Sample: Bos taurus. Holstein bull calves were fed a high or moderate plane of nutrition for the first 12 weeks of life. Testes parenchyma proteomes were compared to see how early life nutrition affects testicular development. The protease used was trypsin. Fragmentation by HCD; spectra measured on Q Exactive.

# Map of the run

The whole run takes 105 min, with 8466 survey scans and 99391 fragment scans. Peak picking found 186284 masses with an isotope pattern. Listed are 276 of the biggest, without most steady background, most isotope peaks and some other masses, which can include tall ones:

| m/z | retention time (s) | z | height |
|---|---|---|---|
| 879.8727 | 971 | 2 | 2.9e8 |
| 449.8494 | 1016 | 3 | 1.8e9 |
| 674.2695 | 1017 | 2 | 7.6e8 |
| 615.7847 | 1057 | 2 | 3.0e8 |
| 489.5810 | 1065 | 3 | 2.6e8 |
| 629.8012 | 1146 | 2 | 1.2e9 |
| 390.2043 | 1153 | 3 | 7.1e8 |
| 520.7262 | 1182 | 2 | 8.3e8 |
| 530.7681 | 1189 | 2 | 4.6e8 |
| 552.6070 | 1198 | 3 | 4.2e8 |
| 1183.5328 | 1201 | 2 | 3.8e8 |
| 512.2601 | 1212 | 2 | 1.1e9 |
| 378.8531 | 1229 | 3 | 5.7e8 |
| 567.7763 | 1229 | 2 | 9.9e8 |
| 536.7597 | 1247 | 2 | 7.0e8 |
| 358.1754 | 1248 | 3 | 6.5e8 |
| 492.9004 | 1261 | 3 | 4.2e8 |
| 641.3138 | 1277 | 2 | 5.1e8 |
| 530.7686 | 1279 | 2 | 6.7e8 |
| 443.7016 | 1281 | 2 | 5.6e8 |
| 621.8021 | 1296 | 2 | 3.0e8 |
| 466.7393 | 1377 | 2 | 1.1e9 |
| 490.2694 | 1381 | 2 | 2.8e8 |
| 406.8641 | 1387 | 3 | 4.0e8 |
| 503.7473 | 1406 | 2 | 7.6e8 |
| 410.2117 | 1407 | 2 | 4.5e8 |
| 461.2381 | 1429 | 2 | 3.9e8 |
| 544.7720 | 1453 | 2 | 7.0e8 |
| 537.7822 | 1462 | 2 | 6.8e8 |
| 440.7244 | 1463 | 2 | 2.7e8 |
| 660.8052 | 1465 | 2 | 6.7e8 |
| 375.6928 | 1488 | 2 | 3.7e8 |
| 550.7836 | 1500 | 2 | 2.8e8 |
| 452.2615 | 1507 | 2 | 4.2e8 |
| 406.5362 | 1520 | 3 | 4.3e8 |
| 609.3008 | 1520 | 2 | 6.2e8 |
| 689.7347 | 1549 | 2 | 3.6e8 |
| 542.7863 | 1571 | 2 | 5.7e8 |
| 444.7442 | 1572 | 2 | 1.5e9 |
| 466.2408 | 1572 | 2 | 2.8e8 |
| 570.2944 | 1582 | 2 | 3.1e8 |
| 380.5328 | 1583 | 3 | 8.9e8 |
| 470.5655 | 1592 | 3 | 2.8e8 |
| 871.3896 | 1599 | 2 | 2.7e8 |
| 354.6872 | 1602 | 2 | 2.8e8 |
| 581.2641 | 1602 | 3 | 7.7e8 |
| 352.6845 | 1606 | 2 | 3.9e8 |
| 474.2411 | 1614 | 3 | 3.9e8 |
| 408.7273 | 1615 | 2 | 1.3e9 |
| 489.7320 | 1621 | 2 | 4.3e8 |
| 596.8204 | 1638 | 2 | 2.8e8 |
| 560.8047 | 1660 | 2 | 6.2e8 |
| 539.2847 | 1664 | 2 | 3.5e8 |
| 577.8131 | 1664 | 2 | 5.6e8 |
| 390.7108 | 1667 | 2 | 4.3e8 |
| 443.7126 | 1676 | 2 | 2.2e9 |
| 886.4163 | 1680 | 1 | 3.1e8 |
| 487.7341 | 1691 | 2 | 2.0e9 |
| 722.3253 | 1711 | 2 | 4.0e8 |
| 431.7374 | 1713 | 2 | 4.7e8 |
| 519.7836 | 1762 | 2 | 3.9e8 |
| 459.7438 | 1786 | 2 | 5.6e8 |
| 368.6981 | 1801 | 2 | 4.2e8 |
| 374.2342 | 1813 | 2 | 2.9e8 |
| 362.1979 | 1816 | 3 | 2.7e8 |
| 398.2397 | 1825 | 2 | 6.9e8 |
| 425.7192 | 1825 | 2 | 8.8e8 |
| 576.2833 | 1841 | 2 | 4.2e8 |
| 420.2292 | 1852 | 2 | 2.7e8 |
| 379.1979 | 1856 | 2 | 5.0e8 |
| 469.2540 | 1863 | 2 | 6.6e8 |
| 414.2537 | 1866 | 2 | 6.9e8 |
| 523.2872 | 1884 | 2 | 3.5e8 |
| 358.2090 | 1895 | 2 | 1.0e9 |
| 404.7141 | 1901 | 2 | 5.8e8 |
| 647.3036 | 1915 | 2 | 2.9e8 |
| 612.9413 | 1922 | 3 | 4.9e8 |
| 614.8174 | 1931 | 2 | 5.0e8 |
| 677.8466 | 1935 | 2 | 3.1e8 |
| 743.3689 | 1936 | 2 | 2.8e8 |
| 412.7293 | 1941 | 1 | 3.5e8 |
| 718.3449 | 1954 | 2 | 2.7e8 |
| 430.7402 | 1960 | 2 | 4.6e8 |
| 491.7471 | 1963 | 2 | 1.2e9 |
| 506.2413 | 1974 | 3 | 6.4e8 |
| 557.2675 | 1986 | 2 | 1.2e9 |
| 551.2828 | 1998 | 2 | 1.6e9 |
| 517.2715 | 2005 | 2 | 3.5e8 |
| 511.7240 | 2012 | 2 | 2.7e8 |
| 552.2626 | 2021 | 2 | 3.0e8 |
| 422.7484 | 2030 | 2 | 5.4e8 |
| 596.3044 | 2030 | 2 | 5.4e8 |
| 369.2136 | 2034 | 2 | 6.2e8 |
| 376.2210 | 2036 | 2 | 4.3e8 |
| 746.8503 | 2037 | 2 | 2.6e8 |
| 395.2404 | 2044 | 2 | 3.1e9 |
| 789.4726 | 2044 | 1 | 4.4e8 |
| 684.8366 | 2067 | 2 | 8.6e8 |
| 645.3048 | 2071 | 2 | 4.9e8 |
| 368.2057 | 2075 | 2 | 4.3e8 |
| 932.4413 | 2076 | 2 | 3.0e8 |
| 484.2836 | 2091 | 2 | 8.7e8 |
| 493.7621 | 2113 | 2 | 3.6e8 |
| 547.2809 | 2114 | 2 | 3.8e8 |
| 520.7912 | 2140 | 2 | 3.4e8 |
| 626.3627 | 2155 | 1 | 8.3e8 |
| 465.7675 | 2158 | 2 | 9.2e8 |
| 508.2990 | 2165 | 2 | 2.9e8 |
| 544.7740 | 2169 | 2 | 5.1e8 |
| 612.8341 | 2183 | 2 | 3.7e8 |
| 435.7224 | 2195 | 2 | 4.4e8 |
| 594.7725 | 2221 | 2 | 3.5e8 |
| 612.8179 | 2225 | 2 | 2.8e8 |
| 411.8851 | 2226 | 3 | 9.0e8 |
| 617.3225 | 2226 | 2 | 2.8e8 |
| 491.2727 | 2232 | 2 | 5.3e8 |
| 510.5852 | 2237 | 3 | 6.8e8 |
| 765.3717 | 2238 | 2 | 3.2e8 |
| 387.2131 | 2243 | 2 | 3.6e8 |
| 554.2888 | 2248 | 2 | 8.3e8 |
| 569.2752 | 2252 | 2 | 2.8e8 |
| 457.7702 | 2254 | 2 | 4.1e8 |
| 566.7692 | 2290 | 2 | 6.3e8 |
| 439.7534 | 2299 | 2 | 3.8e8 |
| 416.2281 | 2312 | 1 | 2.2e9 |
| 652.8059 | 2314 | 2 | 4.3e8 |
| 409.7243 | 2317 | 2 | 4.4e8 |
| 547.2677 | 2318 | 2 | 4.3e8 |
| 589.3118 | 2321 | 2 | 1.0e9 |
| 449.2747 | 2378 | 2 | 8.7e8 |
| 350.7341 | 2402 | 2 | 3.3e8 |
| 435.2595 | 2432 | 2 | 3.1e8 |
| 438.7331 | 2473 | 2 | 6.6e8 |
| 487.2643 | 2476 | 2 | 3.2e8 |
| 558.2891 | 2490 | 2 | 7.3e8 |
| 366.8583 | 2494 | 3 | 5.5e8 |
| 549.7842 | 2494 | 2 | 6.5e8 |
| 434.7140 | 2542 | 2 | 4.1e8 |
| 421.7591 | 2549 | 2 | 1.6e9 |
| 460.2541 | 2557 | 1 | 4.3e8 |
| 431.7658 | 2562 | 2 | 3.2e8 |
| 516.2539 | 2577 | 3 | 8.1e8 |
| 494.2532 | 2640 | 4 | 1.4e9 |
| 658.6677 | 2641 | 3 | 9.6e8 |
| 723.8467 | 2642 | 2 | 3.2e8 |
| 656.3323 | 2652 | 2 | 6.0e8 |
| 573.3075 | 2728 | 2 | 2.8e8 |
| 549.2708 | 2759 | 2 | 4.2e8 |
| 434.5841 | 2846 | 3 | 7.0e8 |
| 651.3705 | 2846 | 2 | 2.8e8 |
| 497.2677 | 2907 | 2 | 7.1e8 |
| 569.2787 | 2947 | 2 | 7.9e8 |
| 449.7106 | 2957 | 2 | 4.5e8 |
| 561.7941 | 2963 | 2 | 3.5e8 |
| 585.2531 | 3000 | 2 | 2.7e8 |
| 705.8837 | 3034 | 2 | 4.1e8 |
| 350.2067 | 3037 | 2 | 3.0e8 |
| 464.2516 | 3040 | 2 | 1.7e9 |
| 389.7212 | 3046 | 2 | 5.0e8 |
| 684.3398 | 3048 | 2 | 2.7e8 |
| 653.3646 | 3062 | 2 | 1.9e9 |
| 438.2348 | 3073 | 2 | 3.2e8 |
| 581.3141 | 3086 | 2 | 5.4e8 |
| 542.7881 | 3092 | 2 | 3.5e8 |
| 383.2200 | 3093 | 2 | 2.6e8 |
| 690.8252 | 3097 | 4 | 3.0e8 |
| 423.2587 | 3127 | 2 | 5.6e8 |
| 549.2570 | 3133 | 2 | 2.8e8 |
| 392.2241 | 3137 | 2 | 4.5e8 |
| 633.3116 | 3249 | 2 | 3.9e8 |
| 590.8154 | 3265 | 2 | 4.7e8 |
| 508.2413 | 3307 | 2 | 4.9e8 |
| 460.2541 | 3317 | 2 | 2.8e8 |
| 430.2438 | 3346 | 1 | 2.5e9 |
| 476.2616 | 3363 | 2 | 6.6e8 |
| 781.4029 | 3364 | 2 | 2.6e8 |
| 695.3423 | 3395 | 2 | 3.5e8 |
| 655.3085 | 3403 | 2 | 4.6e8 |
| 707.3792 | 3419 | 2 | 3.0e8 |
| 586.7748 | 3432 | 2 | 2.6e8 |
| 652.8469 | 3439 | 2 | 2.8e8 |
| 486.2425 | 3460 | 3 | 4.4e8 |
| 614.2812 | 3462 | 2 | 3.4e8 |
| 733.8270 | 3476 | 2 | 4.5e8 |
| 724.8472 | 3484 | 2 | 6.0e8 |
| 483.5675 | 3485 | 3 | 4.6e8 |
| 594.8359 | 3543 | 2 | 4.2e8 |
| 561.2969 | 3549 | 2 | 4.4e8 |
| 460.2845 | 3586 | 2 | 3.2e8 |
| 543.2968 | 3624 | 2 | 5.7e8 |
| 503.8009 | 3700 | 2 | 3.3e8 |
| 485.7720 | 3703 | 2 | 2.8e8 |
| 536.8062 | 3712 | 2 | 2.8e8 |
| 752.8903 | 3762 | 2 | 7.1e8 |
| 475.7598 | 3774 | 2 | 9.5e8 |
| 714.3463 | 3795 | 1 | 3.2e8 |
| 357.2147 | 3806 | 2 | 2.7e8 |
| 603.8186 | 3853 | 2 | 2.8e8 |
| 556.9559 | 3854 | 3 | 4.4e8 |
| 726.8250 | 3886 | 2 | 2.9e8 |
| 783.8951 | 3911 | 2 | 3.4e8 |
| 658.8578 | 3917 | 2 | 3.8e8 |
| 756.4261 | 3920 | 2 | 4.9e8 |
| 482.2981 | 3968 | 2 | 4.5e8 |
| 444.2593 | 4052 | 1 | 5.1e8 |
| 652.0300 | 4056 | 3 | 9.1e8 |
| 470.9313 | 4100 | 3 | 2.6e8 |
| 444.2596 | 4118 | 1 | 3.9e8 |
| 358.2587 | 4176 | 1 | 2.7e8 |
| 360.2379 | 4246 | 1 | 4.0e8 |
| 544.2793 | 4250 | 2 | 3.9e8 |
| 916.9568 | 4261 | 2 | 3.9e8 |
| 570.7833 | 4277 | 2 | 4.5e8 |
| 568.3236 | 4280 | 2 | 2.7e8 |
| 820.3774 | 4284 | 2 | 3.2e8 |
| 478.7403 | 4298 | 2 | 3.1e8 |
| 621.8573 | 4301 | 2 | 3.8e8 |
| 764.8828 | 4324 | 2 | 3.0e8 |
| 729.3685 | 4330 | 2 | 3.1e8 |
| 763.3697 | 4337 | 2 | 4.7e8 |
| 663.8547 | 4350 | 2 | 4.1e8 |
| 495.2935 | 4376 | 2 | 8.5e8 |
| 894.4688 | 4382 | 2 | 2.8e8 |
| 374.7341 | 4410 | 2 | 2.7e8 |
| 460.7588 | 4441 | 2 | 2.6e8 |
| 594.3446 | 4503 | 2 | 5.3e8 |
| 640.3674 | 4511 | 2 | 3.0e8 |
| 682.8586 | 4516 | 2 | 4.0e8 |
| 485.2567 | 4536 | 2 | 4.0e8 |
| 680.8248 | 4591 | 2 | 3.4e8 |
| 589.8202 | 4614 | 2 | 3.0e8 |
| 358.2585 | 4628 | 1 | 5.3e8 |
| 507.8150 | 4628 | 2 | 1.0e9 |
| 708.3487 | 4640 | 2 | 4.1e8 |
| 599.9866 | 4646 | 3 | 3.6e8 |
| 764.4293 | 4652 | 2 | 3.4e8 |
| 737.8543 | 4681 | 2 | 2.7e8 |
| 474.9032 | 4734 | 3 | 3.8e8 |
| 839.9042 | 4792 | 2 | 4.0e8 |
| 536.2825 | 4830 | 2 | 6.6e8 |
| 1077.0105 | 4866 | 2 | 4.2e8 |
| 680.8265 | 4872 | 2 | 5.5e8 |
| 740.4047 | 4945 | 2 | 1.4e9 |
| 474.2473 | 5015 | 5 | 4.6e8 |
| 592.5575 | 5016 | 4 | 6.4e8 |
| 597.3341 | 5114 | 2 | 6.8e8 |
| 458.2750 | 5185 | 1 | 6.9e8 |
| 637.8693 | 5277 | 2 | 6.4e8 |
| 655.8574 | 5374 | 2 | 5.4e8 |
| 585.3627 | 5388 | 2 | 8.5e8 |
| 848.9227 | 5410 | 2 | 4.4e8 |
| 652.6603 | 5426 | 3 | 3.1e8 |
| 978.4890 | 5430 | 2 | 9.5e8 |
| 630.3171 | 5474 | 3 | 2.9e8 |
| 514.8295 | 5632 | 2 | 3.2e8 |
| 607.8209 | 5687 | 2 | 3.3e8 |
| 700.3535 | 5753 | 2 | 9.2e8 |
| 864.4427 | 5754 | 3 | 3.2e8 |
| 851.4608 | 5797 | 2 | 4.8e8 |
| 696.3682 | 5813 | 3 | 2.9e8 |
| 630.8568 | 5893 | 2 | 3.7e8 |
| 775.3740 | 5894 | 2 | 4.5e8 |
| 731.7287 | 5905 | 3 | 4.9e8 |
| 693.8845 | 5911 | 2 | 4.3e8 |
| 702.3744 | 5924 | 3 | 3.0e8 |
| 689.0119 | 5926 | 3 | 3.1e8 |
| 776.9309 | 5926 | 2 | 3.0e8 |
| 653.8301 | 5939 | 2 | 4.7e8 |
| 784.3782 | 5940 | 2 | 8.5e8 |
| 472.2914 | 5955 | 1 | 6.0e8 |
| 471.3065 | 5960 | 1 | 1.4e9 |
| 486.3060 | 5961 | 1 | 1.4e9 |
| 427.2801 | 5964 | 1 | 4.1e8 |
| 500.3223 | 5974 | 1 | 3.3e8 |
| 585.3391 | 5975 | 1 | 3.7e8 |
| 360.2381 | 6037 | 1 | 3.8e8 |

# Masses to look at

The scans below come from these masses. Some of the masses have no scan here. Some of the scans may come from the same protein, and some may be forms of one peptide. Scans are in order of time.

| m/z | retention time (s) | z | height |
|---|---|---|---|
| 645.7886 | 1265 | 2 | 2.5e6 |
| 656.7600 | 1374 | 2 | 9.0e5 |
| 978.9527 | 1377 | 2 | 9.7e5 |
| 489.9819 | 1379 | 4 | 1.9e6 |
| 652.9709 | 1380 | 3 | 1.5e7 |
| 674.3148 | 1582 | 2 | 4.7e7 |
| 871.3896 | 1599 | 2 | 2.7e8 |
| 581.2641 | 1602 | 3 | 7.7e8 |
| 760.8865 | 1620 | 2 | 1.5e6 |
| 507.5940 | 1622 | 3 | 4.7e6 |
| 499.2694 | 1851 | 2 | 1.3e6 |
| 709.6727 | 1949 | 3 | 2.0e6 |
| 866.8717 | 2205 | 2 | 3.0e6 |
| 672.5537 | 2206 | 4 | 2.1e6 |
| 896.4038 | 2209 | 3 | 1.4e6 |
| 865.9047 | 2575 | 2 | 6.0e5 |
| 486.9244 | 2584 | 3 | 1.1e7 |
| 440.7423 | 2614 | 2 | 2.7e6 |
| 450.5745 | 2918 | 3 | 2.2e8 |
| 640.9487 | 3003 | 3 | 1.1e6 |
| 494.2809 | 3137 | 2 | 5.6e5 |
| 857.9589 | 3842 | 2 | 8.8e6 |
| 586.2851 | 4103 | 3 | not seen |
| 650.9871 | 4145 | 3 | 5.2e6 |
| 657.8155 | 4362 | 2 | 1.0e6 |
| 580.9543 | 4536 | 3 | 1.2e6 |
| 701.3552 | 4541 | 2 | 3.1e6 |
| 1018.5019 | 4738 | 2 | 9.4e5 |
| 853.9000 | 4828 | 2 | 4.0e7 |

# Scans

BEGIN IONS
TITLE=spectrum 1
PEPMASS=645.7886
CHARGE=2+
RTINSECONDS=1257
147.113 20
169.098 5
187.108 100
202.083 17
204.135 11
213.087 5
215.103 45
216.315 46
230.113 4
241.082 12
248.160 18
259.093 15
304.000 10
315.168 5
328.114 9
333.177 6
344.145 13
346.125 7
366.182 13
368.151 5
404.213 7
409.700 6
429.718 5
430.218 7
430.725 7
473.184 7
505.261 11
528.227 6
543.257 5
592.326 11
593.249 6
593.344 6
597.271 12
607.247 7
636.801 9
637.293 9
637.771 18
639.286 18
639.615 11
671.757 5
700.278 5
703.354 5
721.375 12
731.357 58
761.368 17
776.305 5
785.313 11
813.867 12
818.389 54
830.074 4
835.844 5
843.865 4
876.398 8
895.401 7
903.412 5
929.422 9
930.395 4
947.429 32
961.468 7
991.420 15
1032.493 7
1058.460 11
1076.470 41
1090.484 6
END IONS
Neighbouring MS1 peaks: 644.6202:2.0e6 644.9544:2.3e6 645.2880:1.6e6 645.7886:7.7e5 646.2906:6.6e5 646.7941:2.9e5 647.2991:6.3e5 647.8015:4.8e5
Best hit: DVEESPETAEGK 99%
From: Protein phosphatase 6 regulatory subunit 3 (PPP6R3, A0A3Q1MMR9)
Ions assigned: {"187.108": "a2", "731.357": "y7", "818.389": "y8", "215.103": "b2", "1076.470": "y10", "947.429": "y9", "147.113": "y1", "259.093": "int EE", "344.145": "b3", "366.182": "y7(2+)", "241.082": "int EE-18", "505.261": "y5", "204.135": "y2", "1058.460": "y10-18", "328.114": "int EES-18", "929.422": "y9-18", "473.184": "b4", "404.213": "y4", "346.125": "int EES", "333.177": "y3", "528.227": "int PETAE", "409.700": "y8(2+)", "315.168": "y3-18", "930.395": "y9-17"}
Likely interfering peptide: SNVDDPDVSESK [z=2] - b2 202.083, y7 761.368, y8 876.398, y9 991.420, y10 1090.484

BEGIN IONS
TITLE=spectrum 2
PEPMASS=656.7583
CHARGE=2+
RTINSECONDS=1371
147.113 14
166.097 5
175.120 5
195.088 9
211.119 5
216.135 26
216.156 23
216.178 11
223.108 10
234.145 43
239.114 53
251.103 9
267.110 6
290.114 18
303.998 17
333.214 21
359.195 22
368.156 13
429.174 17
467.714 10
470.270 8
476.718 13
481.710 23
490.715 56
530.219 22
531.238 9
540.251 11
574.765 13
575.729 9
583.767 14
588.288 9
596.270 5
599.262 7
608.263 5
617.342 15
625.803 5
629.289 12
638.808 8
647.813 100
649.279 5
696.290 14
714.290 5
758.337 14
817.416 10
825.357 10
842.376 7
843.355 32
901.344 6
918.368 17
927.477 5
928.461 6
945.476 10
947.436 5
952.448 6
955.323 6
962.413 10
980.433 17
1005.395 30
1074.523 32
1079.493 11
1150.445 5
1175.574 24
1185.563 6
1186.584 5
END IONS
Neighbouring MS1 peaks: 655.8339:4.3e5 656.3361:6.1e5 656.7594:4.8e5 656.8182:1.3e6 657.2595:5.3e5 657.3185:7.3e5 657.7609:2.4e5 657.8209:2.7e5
Best hit: GSYSC[Carbamidomethyl]EVTHEGS 90%
From: IGL@ protein (IGL@, Q3T101)
Ions assigned: {"1005.395": "y9", "530.219": "y5", "290.114": "b3-18", "429.174": "y4", "918.368": "y8", "758.337": "y7", "629.289": "y6", "575.729": "b10(2+)", "1150.445": "b10"}

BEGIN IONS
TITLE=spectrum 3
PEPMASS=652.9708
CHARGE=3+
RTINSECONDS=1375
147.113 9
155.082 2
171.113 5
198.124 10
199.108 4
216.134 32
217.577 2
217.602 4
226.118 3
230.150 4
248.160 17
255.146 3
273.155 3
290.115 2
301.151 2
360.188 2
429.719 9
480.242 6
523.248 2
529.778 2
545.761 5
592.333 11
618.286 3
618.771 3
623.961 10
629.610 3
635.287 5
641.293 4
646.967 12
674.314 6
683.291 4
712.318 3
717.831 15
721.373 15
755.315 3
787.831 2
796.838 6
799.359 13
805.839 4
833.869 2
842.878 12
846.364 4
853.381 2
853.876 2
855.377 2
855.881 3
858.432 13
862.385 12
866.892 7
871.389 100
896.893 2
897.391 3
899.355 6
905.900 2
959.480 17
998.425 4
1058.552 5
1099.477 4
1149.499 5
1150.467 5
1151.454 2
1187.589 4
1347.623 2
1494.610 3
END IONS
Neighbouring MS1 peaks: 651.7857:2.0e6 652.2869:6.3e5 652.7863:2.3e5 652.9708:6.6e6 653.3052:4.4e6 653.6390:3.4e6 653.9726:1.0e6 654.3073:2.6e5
Best hit: SKGSYSC[Carbamidomethyl]EVTHEGSTVTK 99%
From: IGL@ protein (IGL@, Q3T101)
Ions assigned: {"871.389": "y16(2+)", "216.134": "b2", "959.480": "y9", "248.160": "y2", "717.831": "y13(2+)", "721.373": "y7", "799.359": "y14(2+)", "858.432": "y8", "646.967": "prec-18(3+)", "842.878": "y15(2+)", "862.385": "y16-18(2+)", "592.333": "y6", "623.961": "y17(3+)", "198.124": "b2-18", "147.113": "y1", "429.719": "y8(2+)", "674.314": "y12(2+)", "796.838": "b15-18(2+)", "899.355": "b8", "480.242": "y9(2+)", "1058.552": "y10", "230.150": "y2-18", "199.108": "b2-17", "683.291": "b12(2+)", "846.364": "b16-18(2+)", "1099.477": "b10", "1187.589": "y11", "805.839": "b15(2+)", "998.425": "b9", "855.881": "b16(2+) isotope", "255.146": "b3-18", "273.155": "b3", "618.771": "b11(2+)", "897.391": "b17-17(2+)", "755.315": "b14(2+)", "529.778": "y10(2+)", "360.188": "b4", "905.900": "b17(2+)", "855.377": "b16(2+)", "896.893": "b17-18(2+)", "1347.623": "y12", "523.248": "b5", "833.869": "y15-18(2+)"}

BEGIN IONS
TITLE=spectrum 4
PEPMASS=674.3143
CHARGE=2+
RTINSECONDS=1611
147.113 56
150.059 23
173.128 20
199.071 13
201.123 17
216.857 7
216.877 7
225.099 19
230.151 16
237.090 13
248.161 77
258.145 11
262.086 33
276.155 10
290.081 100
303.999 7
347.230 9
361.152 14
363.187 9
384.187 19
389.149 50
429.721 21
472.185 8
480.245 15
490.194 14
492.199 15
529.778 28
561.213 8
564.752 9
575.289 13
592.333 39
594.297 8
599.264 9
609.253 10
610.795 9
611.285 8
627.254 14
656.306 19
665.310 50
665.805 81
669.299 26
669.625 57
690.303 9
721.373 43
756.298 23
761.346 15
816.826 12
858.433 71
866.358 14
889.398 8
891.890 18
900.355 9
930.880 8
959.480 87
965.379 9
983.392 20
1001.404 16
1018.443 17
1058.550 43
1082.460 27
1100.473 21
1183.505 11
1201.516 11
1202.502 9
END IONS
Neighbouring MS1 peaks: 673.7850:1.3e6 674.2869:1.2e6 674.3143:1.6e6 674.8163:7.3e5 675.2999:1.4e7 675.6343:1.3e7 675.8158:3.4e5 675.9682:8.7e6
Relative to scan 3, this peptide measures about 609.28 Da lighter. The peaks in common include scan 3's y6, y7, y8, y8(2+), y9, y9(2+), y10 and y10(2+). Moved by the same mass: that scan's b8 to 290.081 (b2 here), b9 to 389.149 (b3 here), b10 to 490.194 (b4 here).
Best hit: C[Carbamidomethyl]EVTHEGSTVTK 99%
From: IGL@ protein (IGL@, Q3T101)
Ions assigned: {"290.081": "b2", "959.480": "y9", "665.805": "prec-17(2+)", "248.161": "y2", "858.433": "y8", "147.113": "y1", "665.310": "prec-18(2+)", "389.149": "b3", "1058.550": "y10", "721.373": "y7", "592.333": "y6", "262.086": "a2", "529.778": "y10(2+)", "1082.460": "b10-18", "756.298": "b6", "429.721": "y8(2+)", "1100.473": "b10", "173.128": "int VT-28", "983.392": "b9-18", "201.123": "int VT", "1001.404": "b9", "230.151": "y2-18", "480.245": "y9(2+)", "492.199": "b9-18(2+)", "627.254": "b5", "490.194": "b4", "361.152": "a3", "1183.505": "b11-18", "1201.516": "b11", "900.355": "b8", "347.230": "y3", "599.264": "a5", "594.297": "y11(2+)", "472.185": "b4-18"}

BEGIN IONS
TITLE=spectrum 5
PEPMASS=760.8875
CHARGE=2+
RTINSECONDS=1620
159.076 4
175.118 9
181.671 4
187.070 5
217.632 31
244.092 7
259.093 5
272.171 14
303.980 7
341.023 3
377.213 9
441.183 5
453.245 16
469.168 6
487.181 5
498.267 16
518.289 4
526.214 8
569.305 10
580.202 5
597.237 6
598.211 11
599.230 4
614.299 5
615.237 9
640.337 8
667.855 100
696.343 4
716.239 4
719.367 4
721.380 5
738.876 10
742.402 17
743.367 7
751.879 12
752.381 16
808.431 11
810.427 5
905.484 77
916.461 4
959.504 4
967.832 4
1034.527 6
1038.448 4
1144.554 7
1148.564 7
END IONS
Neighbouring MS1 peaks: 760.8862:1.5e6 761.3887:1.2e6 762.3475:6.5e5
Best hit: ADGSTITRNVETTR 90%
From: IGL@ protein (IGL@, Q3T101)
Ions assigned: {"667.855": "y12(2+)", "752.381": "prec-18(2+) isotope", "751.879": "prec-18(2+)", "377.213": "y3", "175.118": "y1", "244.092": "b3", "1144.554": "b11", "614.299": "b12-18(2+)", "187.070": "b2", "719.367": "y6", "159.076": "a2"}
Likely interfering peptide: GAGGENEPPAAAPEPR [z=2] - y2 272.171, y4 498.267, y5 569.305, b7 615.237, y6 640.337, y8 808.431, y9 905.484, y10 1034.527, y11 1148.564

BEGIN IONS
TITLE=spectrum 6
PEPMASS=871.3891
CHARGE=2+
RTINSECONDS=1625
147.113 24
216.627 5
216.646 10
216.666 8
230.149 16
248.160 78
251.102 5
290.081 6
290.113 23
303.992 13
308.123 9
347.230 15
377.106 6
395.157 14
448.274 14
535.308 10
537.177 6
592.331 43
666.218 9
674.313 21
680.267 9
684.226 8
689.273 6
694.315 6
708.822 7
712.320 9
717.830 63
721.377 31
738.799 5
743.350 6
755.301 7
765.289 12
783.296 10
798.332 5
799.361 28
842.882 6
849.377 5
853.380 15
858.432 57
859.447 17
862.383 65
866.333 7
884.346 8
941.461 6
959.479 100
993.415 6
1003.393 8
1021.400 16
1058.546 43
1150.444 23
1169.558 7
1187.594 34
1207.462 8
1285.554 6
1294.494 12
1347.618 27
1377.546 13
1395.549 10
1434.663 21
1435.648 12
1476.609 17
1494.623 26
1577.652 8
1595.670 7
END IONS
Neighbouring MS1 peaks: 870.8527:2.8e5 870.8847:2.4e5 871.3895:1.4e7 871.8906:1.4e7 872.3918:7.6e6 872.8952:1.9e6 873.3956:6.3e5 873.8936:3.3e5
Relative to scan 3, the neutral mass is about 215.13 Da lighter. Recurring here: that scan's y9, y10, y11, y12, y12(2+), y13(2+), y14(2+) and y15(2+). Moved by the same mass, divided by the ion's charge: that scan's b5 to 308.123 (b3 here), b8 to 684.226 (b6 here), b9 to 783.296 (b7 here), b10 to 884.346 (b8 here), b17(2+) to 798.332 (b15(2+) here).
Best hit: GSYSC[Carbamidomethyl]EVTHEGSTVTK 99%
From: IGL@ protein (IGL@, Q3T101)
Ions assigned: {"959.479": "y9", "248.160": "y2", "862.383": "prec-18(2+)", "717.830": "y13(2+)", "858.432": "y8", "592.331": "y6", "1058.546": "y10", "1187.594": "y11", "721.377": "y7", "799.361": "y14(2+)", "1347.618": "y12", "1494.623": "b14", "147.113": "y1", "1150.444": "b10", "290.113": "b3-18", "1434.663": "y13", "674.313": "y12(2+)", "1476.609": "b14-18", "230.149": "y2-18", "1021.400": "b9", "347.230": "y3", "448.274": "y4", "395.157": "b4", "1377.546": "b13-18", "765.289": "b7-18", "1294.494": "b12", "535.308": "y5", "783.296": "b7", "1395.549": "b13", "666.218": "b6-18", "308.123": "b3", "1207.462": "b11", "1003.393": "b9-18", "884.346": "b8", "684.226": "b6", "1577.652": "b15-18", "866.333": "b8-18", "708.822": "y13-18(2+)", "1595.670": "b15", "755.301": "a7", "993.415": "a9", "842.882": "y15(2+)", "689.273": "b13-18(2+)", "290.081": "int C[Carbamidomethyl]E", "941.461": "y9-18", "537.177": "b5-18", "798.332": "b15(2+)", "251.102": "int SY", "738.799": "b14-18(2+)"}

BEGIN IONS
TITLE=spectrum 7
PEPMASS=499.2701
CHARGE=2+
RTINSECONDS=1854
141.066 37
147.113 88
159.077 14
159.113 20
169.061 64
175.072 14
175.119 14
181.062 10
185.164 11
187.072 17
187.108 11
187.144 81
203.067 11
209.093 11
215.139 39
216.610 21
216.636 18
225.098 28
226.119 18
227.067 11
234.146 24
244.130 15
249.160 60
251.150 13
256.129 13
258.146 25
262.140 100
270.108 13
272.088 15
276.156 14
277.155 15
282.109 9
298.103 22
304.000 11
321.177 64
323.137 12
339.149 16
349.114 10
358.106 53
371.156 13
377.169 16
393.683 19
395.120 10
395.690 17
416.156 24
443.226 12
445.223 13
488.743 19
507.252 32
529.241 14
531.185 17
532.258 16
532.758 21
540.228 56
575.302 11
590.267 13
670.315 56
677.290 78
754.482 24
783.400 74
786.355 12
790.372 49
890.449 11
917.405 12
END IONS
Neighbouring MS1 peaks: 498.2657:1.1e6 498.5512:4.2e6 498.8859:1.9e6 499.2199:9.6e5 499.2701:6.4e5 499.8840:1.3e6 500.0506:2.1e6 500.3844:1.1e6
Best hit: TIIYGSTSR 50% or TLIYGSTSR 20%
These differ only by I and L, which have the same mass.
From: a variant or close relative of IGL@ protein (IGL@, Q3T101), if the peptide is right
Ions assigned for the leading candidate: {"187.144": "a2", "783.400": "y7", "670.315": "y6", "215.139": "b2", "507.252": "y5", "175.119": "y1"}
Likely interfering peptide: EGEDSSVIHYDDK [z=3] - y1 147.113, b2 187.072, y2 262.140, y3 377.169, y4 540.228, y5 677.290, y6 790.372

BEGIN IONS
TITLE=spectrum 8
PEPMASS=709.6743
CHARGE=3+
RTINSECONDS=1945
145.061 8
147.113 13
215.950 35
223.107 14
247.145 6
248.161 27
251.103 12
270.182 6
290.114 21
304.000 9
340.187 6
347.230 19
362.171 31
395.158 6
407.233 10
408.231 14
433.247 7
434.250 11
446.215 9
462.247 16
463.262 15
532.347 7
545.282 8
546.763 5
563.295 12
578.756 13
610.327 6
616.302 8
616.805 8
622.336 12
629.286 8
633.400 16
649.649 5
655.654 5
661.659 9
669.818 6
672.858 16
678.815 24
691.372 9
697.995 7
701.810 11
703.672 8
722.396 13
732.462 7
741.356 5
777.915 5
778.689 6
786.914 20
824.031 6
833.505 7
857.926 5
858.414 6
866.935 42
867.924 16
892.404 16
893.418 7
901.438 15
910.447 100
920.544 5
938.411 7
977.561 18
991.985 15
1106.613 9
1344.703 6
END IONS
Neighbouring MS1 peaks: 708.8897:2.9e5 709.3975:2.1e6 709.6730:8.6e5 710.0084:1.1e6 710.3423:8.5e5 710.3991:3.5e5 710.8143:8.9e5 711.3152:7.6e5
Compared with scan 6, the neutral mass is about 385.24 Da heavier. The peaks in common include that scan's b4 and y1. Shifted by that mass: scan 6's y2 to 633.400 (y5 here), y3 to 732.462 (y6 here), y4 to 833.505 (y7 here), y5 to 920.544 (y8 here), y6 to 977.561 (y9 here).
Best hit: GSYSC[Carbamidomethyl]EVTHEGSTVTK[Carbamidomethyl]TVK 90%
From: IGL@ protein (IGL@, Q3T101)
Ions assigned: {"910.447": "y16(2+)", "866.935": "y15(2+)", "290.114": "b3-18", "786.914": "y14(2+)", "347.230": "y3", "977.561": "y9", "633.400": "y5", "672.858": "y12(2+)", "901.438": "y16-18(2+)", "991.985": "y17(2+)", "223.107": "int SY-28", "147.113": "y1", "722.396": "y13(2+)", "622.336": "y11(2+)", "251.103": "int SY", "1106.613": "y10", "661.659": "y17(3+)", "145.061": "b2", "703.672": "prec-18(3+)", "732.462": "y6", "532.347": "y4", "833.505": "y7", "858.414": "y15-17(2+)", "395.158": "b4", "1344.703": "y12", "920.544": "y8", "857.926": "y15-18(2+)", "777.915": "y14-18(2+)"}

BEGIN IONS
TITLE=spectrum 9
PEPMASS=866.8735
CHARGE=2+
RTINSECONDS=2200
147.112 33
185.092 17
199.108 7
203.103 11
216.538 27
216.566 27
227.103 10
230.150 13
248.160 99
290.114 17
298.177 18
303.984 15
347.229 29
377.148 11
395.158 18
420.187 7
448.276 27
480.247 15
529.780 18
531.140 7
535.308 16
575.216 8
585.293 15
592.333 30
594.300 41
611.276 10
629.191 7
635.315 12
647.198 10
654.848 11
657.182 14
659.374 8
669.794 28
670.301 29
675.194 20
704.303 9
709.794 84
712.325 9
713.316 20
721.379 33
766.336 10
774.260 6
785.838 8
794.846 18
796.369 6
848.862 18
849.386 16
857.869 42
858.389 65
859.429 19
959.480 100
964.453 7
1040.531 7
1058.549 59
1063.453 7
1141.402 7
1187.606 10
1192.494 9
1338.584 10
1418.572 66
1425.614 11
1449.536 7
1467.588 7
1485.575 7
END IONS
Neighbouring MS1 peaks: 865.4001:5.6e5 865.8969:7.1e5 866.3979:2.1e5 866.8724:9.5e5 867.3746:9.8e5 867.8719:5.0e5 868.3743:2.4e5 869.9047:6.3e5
Relative to scan 6, this peptide measures about 9.03 Da lighter. Shared peaks include scan 6's y3, y4, y5, y6, y7, y9, y10 and y11. Shifted by that mass: scan 6's b6 to 675.194, b7 to 774.260, b10 to 1141.402, b14 to 1485.575, y12 to 1338.584.
Best hit: GSYSC[Trioxidation]EVTHEGSTVTK 90%
From: IGL@ protein (IGL@, Q3T101)
Ions assigned: {"959.480": "y9", "248.160": "y2", "1058.549": "y10", "857.869": "prec-18(2+)", "594.300": "y11(2+)", "721.379": "y7", "147.112": "y1", "592.333": "y6", "670.301": "y12(2+) isotope", "347.229": "y3", "669.794": "y12(2+)", "448.276": "y4", "675.194": "b6", "713.316": "y13(2+)", "794.846": "y14(2+)", "529.780": "y10(2+)", "395.158": "b4", "290.114": "b3-18", "535.308": "y5", "480.247": "y9(2+)", "585.293": "y11-18(2+)", "657.182": "b6-18", "230.150": "y2-18", "1425.614": "y13", "377.148": "b4-18", "1187.606": "y11", "647.198": "a6", "1338.584": "y12", "704.303": "y13-18(2+)", "785.838": "y14-18(2+)", "1485.575": "b14", "531.140": "int YSC[Trioxidation]E", "1141.402": "b10", "1040.531": "y10-18", "1467.588": "b14-18", "774.260": "b7"}

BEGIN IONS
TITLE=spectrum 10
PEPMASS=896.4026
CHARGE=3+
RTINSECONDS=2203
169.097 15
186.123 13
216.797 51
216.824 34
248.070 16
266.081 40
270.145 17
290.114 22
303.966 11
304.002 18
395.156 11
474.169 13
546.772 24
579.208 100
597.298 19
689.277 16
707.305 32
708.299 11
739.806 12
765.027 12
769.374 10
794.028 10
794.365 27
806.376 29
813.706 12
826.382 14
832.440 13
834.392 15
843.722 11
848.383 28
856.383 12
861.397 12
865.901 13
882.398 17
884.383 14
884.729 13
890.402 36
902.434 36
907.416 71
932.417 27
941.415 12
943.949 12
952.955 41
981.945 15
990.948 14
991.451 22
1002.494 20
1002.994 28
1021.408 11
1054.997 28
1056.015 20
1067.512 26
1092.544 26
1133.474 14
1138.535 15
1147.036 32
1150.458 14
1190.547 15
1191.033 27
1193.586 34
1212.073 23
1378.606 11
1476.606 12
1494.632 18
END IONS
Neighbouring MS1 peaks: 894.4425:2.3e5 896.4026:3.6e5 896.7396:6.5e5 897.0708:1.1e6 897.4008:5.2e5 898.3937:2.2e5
Compared with scan 8, this peptide measures about 560.18 Da heavier. The peaks in common include scan 8's b4. Shifted by that mass, divided by the ion's charge: that scan's y1 to 707.305 (y6 here), y3 to 907.416 (y8 here), y4 to 1092.544 (y9 here), y5 to 1193.586 (y10 here), y11(2+) to 902.434 (y16(2+) here).
Best hit: GSYSC[Carbamidomethyl]EVTHEGSTVTK[Carbamidomethyl]TVKPSEC[Carbamidomethyl]S 90%
From: IGL@ protein (IGL@, Q3T101)
Ions assigned: {"579.208": "y5", "907.416": "y8", "952.955": "y17(2+)", "266.081": "y2", "890.402": "prec-18(3+)", "902.434": "y16(2+)", "1193.586": "y10", "707.305": "y6", "1147.036": "b21(2+)", "806.376": "y7", "1002.994": "y18(2+) isotope", "848.383": "y22(3+)", "1054.997": "b19(2+)", "794.365": "y21(3+) isotope", "932.417": "b17-18(2+)", "1092.544": "y9", "546.772": "y9(2+)", "290.114": "b3-18", "991.451": "b18(2+) isotope", "1002.494": "y18(2+)", "597.298": "y10(2+)", "1494.632": "b14", "882.398": "b16-17(2+)", "248.070": "y2-18", "689.277": "b13-18(2+)", "1190.547": "y21(2+)", "981.945": "b18-18(2+)", "1138.535": "b21-17(2+)", "1150.458": "b10", "990.948": "b18(2+)", "474.169": "int PSEC[Carbamidomethyl]", "1476.606": "b14-18", "941.415": "b17(2+)", "943.949": "y17-18(2+)", "395.156": "b4", "1021.408": "b9", "769.374": "y14(2+)", "794.028": "y21(3+)"}

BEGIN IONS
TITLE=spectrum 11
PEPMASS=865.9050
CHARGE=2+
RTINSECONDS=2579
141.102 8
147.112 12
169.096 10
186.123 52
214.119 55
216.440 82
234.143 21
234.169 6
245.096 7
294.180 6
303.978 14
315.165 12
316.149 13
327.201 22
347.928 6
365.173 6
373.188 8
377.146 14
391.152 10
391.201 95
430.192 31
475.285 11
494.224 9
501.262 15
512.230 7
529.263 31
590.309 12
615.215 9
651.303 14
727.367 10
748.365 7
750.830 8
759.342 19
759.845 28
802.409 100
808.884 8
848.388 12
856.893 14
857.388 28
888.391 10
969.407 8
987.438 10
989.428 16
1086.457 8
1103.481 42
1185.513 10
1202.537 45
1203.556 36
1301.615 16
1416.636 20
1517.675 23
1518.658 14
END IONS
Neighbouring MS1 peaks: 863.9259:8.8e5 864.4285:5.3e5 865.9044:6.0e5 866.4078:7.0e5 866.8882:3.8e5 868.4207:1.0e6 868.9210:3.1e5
Best hit: no confident match

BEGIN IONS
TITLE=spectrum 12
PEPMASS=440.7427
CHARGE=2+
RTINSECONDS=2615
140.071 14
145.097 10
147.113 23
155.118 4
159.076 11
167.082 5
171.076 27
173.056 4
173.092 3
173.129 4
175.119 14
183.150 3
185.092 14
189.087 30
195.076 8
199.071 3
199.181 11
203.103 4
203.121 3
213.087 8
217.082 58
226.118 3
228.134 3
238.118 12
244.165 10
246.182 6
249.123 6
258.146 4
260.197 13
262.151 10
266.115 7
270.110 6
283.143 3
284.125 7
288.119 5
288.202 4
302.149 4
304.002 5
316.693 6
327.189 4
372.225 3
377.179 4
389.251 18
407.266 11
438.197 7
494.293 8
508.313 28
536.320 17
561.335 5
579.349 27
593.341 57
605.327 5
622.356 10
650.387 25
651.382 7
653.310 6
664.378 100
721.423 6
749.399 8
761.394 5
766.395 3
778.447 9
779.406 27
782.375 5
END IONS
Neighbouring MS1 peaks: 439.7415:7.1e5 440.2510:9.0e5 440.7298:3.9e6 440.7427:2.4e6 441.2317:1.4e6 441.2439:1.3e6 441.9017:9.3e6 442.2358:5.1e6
Best hit: ETAATFLK 99%
From: NPL4 homolog, ubiquitin recognition factor (NPLOC4, F1N7U2)
Ions assigned: {"508.313": "y4", "579.349": "y5", "650.387": "y6", "147.113": "y1", "260.197": "y2", "407.266": "y3", "213.087": "b2-18", "284.125": "b3-18", "316.693": "y6-18(2+)", "561.335": "y5-18", "203.103": "a2"}
Likely interfering peptide: TDAGFTLR [z=2] - y1 175.119, b2 217.082, b3 288.119, y2 288.202, y3 389.251, y4 536.320, y5 593.341, y6 664.378, y7 779.406

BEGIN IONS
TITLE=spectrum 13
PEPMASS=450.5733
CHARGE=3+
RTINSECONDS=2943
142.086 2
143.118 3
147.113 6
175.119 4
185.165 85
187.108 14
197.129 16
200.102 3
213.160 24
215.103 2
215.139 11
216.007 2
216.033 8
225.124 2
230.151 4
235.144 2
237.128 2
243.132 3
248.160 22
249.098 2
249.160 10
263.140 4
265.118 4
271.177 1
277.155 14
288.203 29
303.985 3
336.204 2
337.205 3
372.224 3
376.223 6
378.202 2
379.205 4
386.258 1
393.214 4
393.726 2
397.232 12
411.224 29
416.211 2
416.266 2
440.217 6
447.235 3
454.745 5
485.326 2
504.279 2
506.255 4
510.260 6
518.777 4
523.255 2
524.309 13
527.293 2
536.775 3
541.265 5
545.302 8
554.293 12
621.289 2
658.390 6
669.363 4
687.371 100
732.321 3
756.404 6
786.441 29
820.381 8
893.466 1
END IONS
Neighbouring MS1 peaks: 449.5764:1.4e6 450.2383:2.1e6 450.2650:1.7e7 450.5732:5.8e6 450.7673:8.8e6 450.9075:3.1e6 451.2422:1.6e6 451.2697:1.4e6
Best hit: unknown

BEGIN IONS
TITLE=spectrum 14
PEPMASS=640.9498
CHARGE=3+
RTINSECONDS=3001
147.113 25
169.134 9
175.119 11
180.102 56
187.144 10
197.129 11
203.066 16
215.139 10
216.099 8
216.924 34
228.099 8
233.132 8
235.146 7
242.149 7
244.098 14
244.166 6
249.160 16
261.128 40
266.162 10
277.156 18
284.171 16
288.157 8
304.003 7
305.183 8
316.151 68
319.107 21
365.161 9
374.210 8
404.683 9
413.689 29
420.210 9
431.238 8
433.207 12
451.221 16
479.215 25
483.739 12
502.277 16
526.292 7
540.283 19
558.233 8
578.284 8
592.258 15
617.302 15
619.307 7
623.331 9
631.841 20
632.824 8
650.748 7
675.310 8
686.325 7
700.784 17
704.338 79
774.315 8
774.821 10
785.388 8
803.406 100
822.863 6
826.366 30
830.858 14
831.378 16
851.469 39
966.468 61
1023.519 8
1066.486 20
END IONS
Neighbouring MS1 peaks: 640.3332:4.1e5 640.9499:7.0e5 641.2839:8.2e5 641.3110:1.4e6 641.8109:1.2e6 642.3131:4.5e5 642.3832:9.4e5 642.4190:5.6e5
Best hit: IM[Oxidation]LFTNEDDPHGDDSAK 99%
From: X-ray repair cross-complementing protein 6 (XRCC6, F1MMD5)
Ions assigned: {"261.128": "b2", "826.366": "y8", "413.689": "y8(2+)", "147.113": "y1", "700.784": "y13(2+)", "592.258": "y6", "830.858": "y15(2+)", "197.129": "b2-64", "774.821": "y14(2+) isotope", "404.683": "y8-18(2+)", "365.161": "y7(2+)", "420.210": "y4", "233.132": "a2", "288.157": "y3-17", "305.183": "y3", "774.315": "y14(2+)", "374.210": "b3"}

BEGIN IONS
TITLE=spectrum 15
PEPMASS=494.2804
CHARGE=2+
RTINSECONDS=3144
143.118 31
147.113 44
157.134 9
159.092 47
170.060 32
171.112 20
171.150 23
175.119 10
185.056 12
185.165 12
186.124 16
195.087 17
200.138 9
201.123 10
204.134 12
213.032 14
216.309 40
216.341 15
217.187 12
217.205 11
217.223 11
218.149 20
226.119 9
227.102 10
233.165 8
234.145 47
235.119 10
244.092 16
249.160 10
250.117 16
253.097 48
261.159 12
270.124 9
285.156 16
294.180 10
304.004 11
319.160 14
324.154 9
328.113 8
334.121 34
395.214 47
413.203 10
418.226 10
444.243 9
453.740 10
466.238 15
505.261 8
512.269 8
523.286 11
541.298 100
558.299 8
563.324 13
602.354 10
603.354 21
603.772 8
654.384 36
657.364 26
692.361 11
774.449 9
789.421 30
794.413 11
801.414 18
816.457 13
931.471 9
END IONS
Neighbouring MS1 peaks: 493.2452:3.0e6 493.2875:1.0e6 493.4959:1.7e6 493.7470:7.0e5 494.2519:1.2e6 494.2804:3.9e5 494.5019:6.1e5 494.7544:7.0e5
Best hit: VVPEITAMK 90%
From: DNA topoisomerase 2 (TOP2B, A0AAA9T1Q6)
Ions assigned: {"395.214": "y7(2+)", "147.113": "y1", "789.421": "y7", "171.150": "a2", "563.324": "y5", "692.361": "y6"}

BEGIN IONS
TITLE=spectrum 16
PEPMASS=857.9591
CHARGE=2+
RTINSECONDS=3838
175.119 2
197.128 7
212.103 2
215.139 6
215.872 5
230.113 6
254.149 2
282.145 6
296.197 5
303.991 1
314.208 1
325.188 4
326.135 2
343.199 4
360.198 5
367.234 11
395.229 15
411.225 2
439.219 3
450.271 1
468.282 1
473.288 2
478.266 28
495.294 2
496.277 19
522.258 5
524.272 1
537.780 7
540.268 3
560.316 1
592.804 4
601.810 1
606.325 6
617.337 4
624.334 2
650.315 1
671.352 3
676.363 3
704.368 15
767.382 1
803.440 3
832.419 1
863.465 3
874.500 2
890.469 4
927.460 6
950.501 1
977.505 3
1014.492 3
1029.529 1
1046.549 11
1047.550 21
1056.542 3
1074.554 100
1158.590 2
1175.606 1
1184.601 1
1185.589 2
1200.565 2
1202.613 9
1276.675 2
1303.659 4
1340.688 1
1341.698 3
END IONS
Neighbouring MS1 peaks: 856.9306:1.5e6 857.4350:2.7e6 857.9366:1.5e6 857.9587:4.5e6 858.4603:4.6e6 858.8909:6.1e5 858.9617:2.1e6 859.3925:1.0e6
Best hit: QAVLTQPSSVSGSLGQR 99%
From: IGL@ protein (IGL@, Q3T101)
Ions assigned: {"1074.554": "y11", "496.277": "b5-17", "704.368": "y7", "395.229": "b4-17", "1202.613": "y12", "537.780": "y11(2+)", "197.128": "int LT-18", "282.145": "b3-17", "230.113": "int TQ", "215.139": "int LT", "296.197": "int VLT-18", "360.198": "y3", "617.337": "y6", "1303.659": "y13", "343.199": "int LTQ", "592.804": "y12-18(2+)", "890.469": "y9", "325.188": "int LTQ-18", "977.505": "y10", "803.440": "y8", "1056.542": "y11-18", "624.334": "b6-17", "1185.589": "y12-17", "175.119": "y1", "495.294": "b5-18", "212.103": "int TQ-18", "473.288": "y4", "314.208": "int VLT", "560.316": "y5", "1184.601": "y12-18", "601.810": "y12(2+)"}

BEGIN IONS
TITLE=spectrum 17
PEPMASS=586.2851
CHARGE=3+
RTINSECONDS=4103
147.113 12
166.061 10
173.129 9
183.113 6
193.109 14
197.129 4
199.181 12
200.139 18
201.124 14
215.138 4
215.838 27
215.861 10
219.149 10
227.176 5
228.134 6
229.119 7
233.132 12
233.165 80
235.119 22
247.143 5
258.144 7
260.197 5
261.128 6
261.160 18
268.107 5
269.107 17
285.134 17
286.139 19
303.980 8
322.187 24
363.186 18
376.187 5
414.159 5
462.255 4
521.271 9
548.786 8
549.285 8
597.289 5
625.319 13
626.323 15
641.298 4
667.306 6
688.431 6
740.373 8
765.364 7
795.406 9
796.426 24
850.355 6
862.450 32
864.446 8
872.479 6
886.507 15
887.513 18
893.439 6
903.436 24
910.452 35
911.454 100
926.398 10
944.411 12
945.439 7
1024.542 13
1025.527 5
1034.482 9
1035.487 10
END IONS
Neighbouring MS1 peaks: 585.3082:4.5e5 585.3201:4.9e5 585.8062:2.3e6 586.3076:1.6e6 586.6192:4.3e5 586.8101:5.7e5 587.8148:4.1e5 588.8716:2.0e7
Best hit: M[Oxidation]LDGLDPHPMLPNYK 90%
From: DNA topoisomerase 2 (TOP2B, A0AAA9T1Q6)
Ions assigned: {"862.450": "y7", "147.113": "y1", "233.132": "a2", "521.271": "y4", "549.285": "y9(2+) isotope", "548.786": "y9(2+)", "261.128": "b2", "597.289": "y10-18(2+)", "197.129": "b2-64"}
Likely interfering peptide: HMYVFGDFR [z=2] - b2 269.107, y2 322.187, y6 740.373, b7 850.355, y7 903.436, y8 1034.482

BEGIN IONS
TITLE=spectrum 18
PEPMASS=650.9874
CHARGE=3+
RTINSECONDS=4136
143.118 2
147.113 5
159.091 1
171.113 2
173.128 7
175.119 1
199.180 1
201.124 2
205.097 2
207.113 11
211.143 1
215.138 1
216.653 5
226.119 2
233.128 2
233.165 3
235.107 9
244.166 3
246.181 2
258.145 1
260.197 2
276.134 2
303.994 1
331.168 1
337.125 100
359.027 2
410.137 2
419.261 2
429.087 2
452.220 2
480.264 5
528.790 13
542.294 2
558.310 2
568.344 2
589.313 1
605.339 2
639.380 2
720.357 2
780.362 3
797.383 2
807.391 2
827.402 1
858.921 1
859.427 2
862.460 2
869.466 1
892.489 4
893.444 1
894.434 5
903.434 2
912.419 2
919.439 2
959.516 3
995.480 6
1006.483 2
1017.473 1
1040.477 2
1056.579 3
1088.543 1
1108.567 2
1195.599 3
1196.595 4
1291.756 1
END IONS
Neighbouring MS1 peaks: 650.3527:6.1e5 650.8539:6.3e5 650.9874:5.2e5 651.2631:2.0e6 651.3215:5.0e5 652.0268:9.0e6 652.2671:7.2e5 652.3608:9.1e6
Best hit: YAASSYLSLTSSDWK[Carbamidomethyl]SK 70%
From: IGL@ protein (IGL@, Q3T101), if the peptide is right
Ions assigned: {"207.113": "a2", "235.107": "b2", "995.480": "y8", "894.434": "y7", "147.113": "y1", "1196.595": "y10 isotope", "1195.599": "y10", "605.339": "y4", "807.391": "y6", "720.357": "y5", "859.427": "y15(2+) isotope", "1108.567": "y9", "419.261": "y3", "159.091": "imm. W", "858.921": "y15(2+)"}

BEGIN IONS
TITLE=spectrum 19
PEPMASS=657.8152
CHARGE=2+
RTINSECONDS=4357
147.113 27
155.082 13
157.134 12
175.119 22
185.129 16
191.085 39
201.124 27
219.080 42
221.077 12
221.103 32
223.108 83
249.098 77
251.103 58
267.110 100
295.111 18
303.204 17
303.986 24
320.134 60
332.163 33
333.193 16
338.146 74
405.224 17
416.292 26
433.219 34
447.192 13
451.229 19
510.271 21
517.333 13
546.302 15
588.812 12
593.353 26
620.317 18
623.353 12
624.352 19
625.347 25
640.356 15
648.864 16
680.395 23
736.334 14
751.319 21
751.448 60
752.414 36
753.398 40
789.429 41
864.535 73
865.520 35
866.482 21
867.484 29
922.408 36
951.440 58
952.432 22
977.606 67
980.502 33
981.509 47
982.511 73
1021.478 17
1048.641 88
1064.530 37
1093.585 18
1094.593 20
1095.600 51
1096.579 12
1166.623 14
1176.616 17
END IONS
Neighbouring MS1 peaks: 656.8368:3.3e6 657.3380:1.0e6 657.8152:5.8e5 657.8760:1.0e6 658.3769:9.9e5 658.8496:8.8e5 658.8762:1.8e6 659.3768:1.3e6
Best hit: SYLSLTDSDWK 75%
From: a variant or close relative of IGL@ protein (IGL@, Q3T101), if the peptide is right
Ions assigned: {"223.108": "a2", "951.440": "y8", "251.103": "b2", "1064.530": "y9", "147.113": "y1", "751.319": "y6", "333.193": "y2"}

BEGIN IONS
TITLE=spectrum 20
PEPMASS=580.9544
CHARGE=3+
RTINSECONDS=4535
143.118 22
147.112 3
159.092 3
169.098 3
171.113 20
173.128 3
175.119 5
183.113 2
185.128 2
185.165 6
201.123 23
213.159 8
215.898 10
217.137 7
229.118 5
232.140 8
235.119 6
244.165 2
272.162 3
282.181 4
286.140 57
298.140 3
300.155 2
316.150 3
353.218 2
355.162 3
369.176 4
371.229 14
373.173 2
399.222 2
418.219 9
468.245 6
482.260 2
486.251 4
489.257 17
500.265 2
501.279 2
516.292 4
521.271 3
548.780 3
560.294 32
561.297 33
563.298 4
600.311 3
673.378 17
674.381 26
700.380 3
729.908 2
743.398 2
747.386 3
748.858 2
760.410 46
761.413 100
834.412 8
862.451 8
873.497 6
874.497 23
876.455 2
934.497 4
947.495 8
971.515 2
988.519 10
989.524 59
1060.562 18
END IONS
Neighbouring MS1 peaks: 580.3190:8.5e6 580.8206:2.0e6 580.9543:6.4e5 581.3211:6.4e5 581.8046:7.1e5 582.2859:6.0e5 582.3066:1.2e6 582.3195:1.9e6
Compared with scan 17, the neutral mass is about 15.99 Da lighter. Recurring here: that scan's y1, y4, y7 and y9(2+).
Best hit: MLDGLDPHPMLPNYK 80%
From: DNA topoisomerase 2 (TOP2B, A0AAA9T1Q6), if the peptide is right
Ions assigned: {"862.451": "y7", "217.137": "a2", "548.780": "y9(2+)", "521.271": "y4", "147.112": "y1", "500.265": "y8(2+)", "748.858": "y13(2+)"}
Likely interfering peptide: VADISLAAWGR [z=2] - b2 171.113, y1 175.119, y2 232.140, b3 286.140, b4 399.222, y3 418.219, y4 489.257, y5 560.294, y6 673.378, y7 760.410, y8 873.497, y9 988.519

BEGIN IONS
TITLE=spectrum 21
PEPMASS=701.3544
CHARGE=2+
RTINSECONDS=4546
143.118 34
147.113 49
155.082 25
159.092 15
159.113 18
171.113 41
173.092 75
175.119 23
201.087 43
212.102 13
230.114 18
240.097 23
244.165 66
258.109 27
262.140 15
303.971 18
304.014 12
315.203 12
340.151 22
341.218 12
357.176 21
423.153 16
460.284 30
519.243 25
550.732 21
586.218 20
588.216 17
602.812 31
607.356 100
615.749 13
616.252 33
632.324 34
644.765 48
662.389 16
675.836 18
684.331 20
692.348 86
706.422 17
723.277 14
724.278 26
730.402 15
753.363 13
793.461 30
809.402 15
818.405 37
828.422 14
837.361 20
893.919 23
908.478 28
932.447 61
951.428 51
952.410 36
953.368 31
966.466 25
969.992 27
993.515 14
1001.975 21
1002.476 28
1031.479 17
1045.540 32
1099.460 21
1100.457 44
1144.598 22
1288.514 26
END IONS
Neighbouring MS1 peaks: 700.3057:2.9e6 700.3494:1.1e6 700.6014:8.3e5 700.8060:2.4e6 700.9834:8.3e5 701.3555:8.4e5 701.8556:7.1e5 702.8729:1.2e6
Best hit: QEVLNWLNEEK 99%
From: Protein phosphatase 6 regulatory subunit 3 (PPP6R3, A0A3Q1MMR9)
Ions assigned: {"692.348": "prec-18(2+)", "932.447": "y7", "147.113": "y1", "818.405": "y6", "632.324": "y5", "1045.540": "y8", "258.109": "b2", "519.243": "y4", "240.097": "b2-18", "1144.598": "y9", "340.151": "b3-17", "357.176": "b3", "230.114": "a2", "159.092": "imm. W", "753.363": "b6-17"}

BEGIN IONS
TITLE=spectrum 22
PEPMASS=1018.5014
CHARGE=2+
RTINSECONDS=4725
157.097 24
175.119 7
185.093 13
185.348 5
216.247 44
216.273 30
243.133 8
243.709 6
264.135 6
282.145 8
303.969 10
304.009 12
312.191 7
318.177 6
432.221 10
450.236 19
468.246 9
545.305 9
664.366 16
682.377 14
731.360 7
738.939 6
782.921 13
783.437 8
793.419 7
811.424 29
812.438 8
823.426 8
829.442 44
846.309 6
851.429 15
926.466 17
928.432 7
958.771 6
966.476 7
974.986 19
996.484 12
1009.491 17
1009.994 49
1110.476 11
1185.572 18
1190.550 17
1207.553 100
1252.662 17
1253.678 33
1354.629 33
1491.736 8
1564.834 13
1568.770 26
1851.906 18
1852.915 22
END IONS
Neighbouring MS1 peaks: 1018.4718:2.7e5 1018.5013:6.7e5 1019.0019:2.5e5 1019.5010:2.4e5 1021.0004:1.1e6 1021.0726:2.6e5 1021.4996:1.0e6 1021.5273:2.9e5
Best hit: SPPSVTLFPPSTEELNGNK with a sodium ion in place of a proton (+21.982 Da); the site is not settled 90%
From: IGL@ protein (IGL@, Q3T101)
Ions assigned: {"1207.553": "y11", "1009.994": "prec-17(2+)", "829.442": "b8", "1354.629": "y12", "1568.770": "y14", "157.097": "a2", "1852.915": "y17 isotope", "450.236": "b5-18", "974.986": "y18(2+)", "1851.906": "y17", "926.466": "y17(2+)", "1009.491": "prec-18(2+)", "664.366": "b7-18", "682.377": "b7", "185.093": "b2", "432.221": "y4", "545.305": "y5", "468.246": "b5", "243.133": "int EL", "282.145": "b3", "966.476": "y18-17(2+)", "264.135": "b3-18", "318.177": "y3"}

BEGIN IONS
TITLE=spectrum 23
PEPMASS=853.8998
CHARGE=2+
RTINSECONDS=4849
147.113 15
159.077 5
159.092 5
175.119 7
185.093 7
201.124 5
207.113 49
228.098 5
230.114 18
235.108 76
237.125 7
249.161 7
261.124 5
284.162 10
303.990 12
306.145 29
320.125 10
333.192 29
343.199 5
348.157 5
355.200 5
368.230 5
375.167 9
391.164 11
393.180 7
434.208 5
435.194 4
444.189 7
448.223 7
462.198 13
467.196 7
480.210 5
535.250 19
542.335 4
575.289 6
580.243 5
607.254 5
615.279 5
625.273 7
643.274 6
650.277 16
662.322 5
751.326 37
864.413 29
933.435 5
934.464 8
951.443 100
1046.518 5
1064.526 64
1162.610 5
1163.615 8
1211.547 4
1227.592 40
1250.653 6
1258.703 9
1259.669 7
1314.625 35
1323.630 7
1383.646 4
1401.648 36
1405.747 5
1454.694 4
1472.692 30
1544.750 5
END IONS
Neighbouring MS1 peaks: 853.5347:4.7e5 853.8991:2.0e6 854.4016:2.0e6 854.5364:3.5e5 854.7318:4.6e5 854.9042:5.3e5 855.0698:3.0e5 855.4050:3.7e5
Best hit: YAASSYLSLTDSDWK 99%
From: a variant or close relative of IGL@ protein (IGL@, Q3T101)
Ions assigned: {"951.443": "y8", "235.108": "b2", "1064.526": "y9", "207.113": "a2", "1227.592": "y10", "751.326": "y6", "1401.648": "y12", "1314.625": "y11", "1472.692": "y13", "333.192": "y2", "864.413": "y7", "306.145": "b3", "535.250": "y4", "230.114": "int AAS", "650.277": "y5", "147.113": "y1", "462.198": "b5-18", "375.167": "b4-18", "448.223": "y3", "393.180": "b4", "643.274": "b6", "1046.518": "y9-18", "933.435": "y8-18", "201.124": "int LS", "480.210": "b5", "615.279": "a6", "159.092": "imm. W", "159.077": "int AS", "1454.694": "y13-18", "1383.646": "y12-18"}

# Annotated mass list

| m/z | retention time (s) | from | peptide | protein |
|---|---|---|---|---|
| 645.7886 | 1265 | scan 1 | DVEESPETAEGK | PPP6R3 |
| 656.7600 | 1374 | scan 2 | GSYSC[Carbamidomethyl]EVTHEGS | IGL@ |
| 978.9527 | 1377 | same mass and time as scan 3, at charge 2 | SKGSYSC[Carbamidomethyl]EVTHEGSTVTK | IGL@ |
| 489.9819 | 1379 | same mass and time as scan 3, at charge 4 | SKGSYSC[Carbamidomethyl]EVTHEGSTVTK | IGL@ |
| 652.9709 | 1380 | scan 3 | SKGSYSC[Carbamidomethyl]EVTHEGSTVTK | IGL@ |
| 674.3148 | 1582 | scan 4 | C[Carbamidomethyl]EVTHEGSTVTK | IGL@ |
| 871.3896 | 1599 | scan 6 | GSYSC[Carbamidomethyl]EVTHEGSTVTK | IGL@ |
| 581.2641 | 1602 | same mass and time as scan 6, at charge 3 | GSYSC[Carbamidomethyl]EVTHEGSTVTK | IGL@ |
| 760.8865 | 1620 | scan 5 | ADGSTITRNVETTR | IGL@ |
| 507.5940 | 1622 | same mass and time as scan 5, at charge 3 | ADGSTITRNVETTR | IGL@ |
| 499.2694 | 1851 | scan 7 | TIIYGSTSR (uncertain) | a variant or close relative of IGL@, if the peptide is right |
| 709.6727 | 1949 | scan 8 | GSYSC[Carbamidomethyl]EVTHEGSTVTK[Carbamidomethyl]TVK | IGL@ |
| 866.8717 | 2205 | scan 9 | GSYSC[Trioxidation]EVTHEGSTVTK | IGL@ |
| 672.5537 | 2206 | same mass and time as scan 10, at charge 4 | GSYSC[Carbamidomethyl]EVTHEGSTVTK[Carbamidomethyl]TVKPSEC[Carbamidomethyl]S | IGL@ |
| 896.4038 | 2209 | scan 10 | GSYSC[Carbamidomethyl]EVTHEGSTVTK[Carbamidomethyl]TVKPSEC[Carbamidomethyl]S | IGL@ |
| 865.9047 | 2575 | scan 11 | unknown | - |
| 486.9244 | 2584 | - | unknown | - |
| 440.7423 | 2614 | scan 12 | ETAATFLK | NPLOC4 |
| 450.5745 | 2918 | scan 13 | unknown | - |
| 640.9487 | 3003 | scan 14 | IM[Oxidation]LFTNEDDPHGDDSAK | XRCC6 |
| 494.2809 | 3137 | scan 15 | VVPEITAMK | TOP2B |
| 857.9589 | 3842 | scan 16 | QAVLTQPSSVSGSLGQR | IGL@ |
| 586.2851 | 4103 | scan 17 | M[Oxidation]LDGLDPHPMLPNYK | TOP2B |
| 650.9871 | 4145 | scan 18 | YAASSYLSLTSSDWK[Carbamidomethyl]SK (uncertain) | IGL@, if the peptide is right |
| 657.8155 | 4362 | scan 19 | SYLSLTDSDWK (uncertain) | a variant or close relative of IGL@, if the peptide is right |
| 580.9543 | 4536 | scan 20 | MLDGLDPHPMLPNYK (uncertain) | TOP2B, if the peptide is right |
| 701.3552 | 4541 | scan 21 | QEVLNWLNEEK | PPP6R3 |
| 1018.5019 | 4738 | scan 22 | SPPSVTLFPPSTEELNGNK, carrying a sodium ion in place of a proton (+21.982 Da) at an undetermined site | IGL@ |
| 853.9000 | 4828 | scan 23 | YAASSYLSLTDSDWK | a variant or close relative of IGL@ |

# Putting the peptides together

- Scans 1 and 21: 2 peptides of Protein phosphatase 6 regulatory subunit 3 (PPP6R3, A0A3Q1MMR9). These scans cover residues 180-190 and 838-849 of its 879 residues.
- Scans 2, 3, 4, 5, 6, 8, 9, 10, 16, 22 and 23: 10 peptides of IGL@ protein (IGL@, Q3T101) or of its close relatives. Scans 7, 18 and 19 may belong here too.
- Scans 15 and 17: 2 peptides of DNA topoisomerase 2 (TOP2B, A0AAA9T1Q6). These scans cover residues 894-908 and 1236-1244 of its 1614 residues. Scan 20 may belong here too.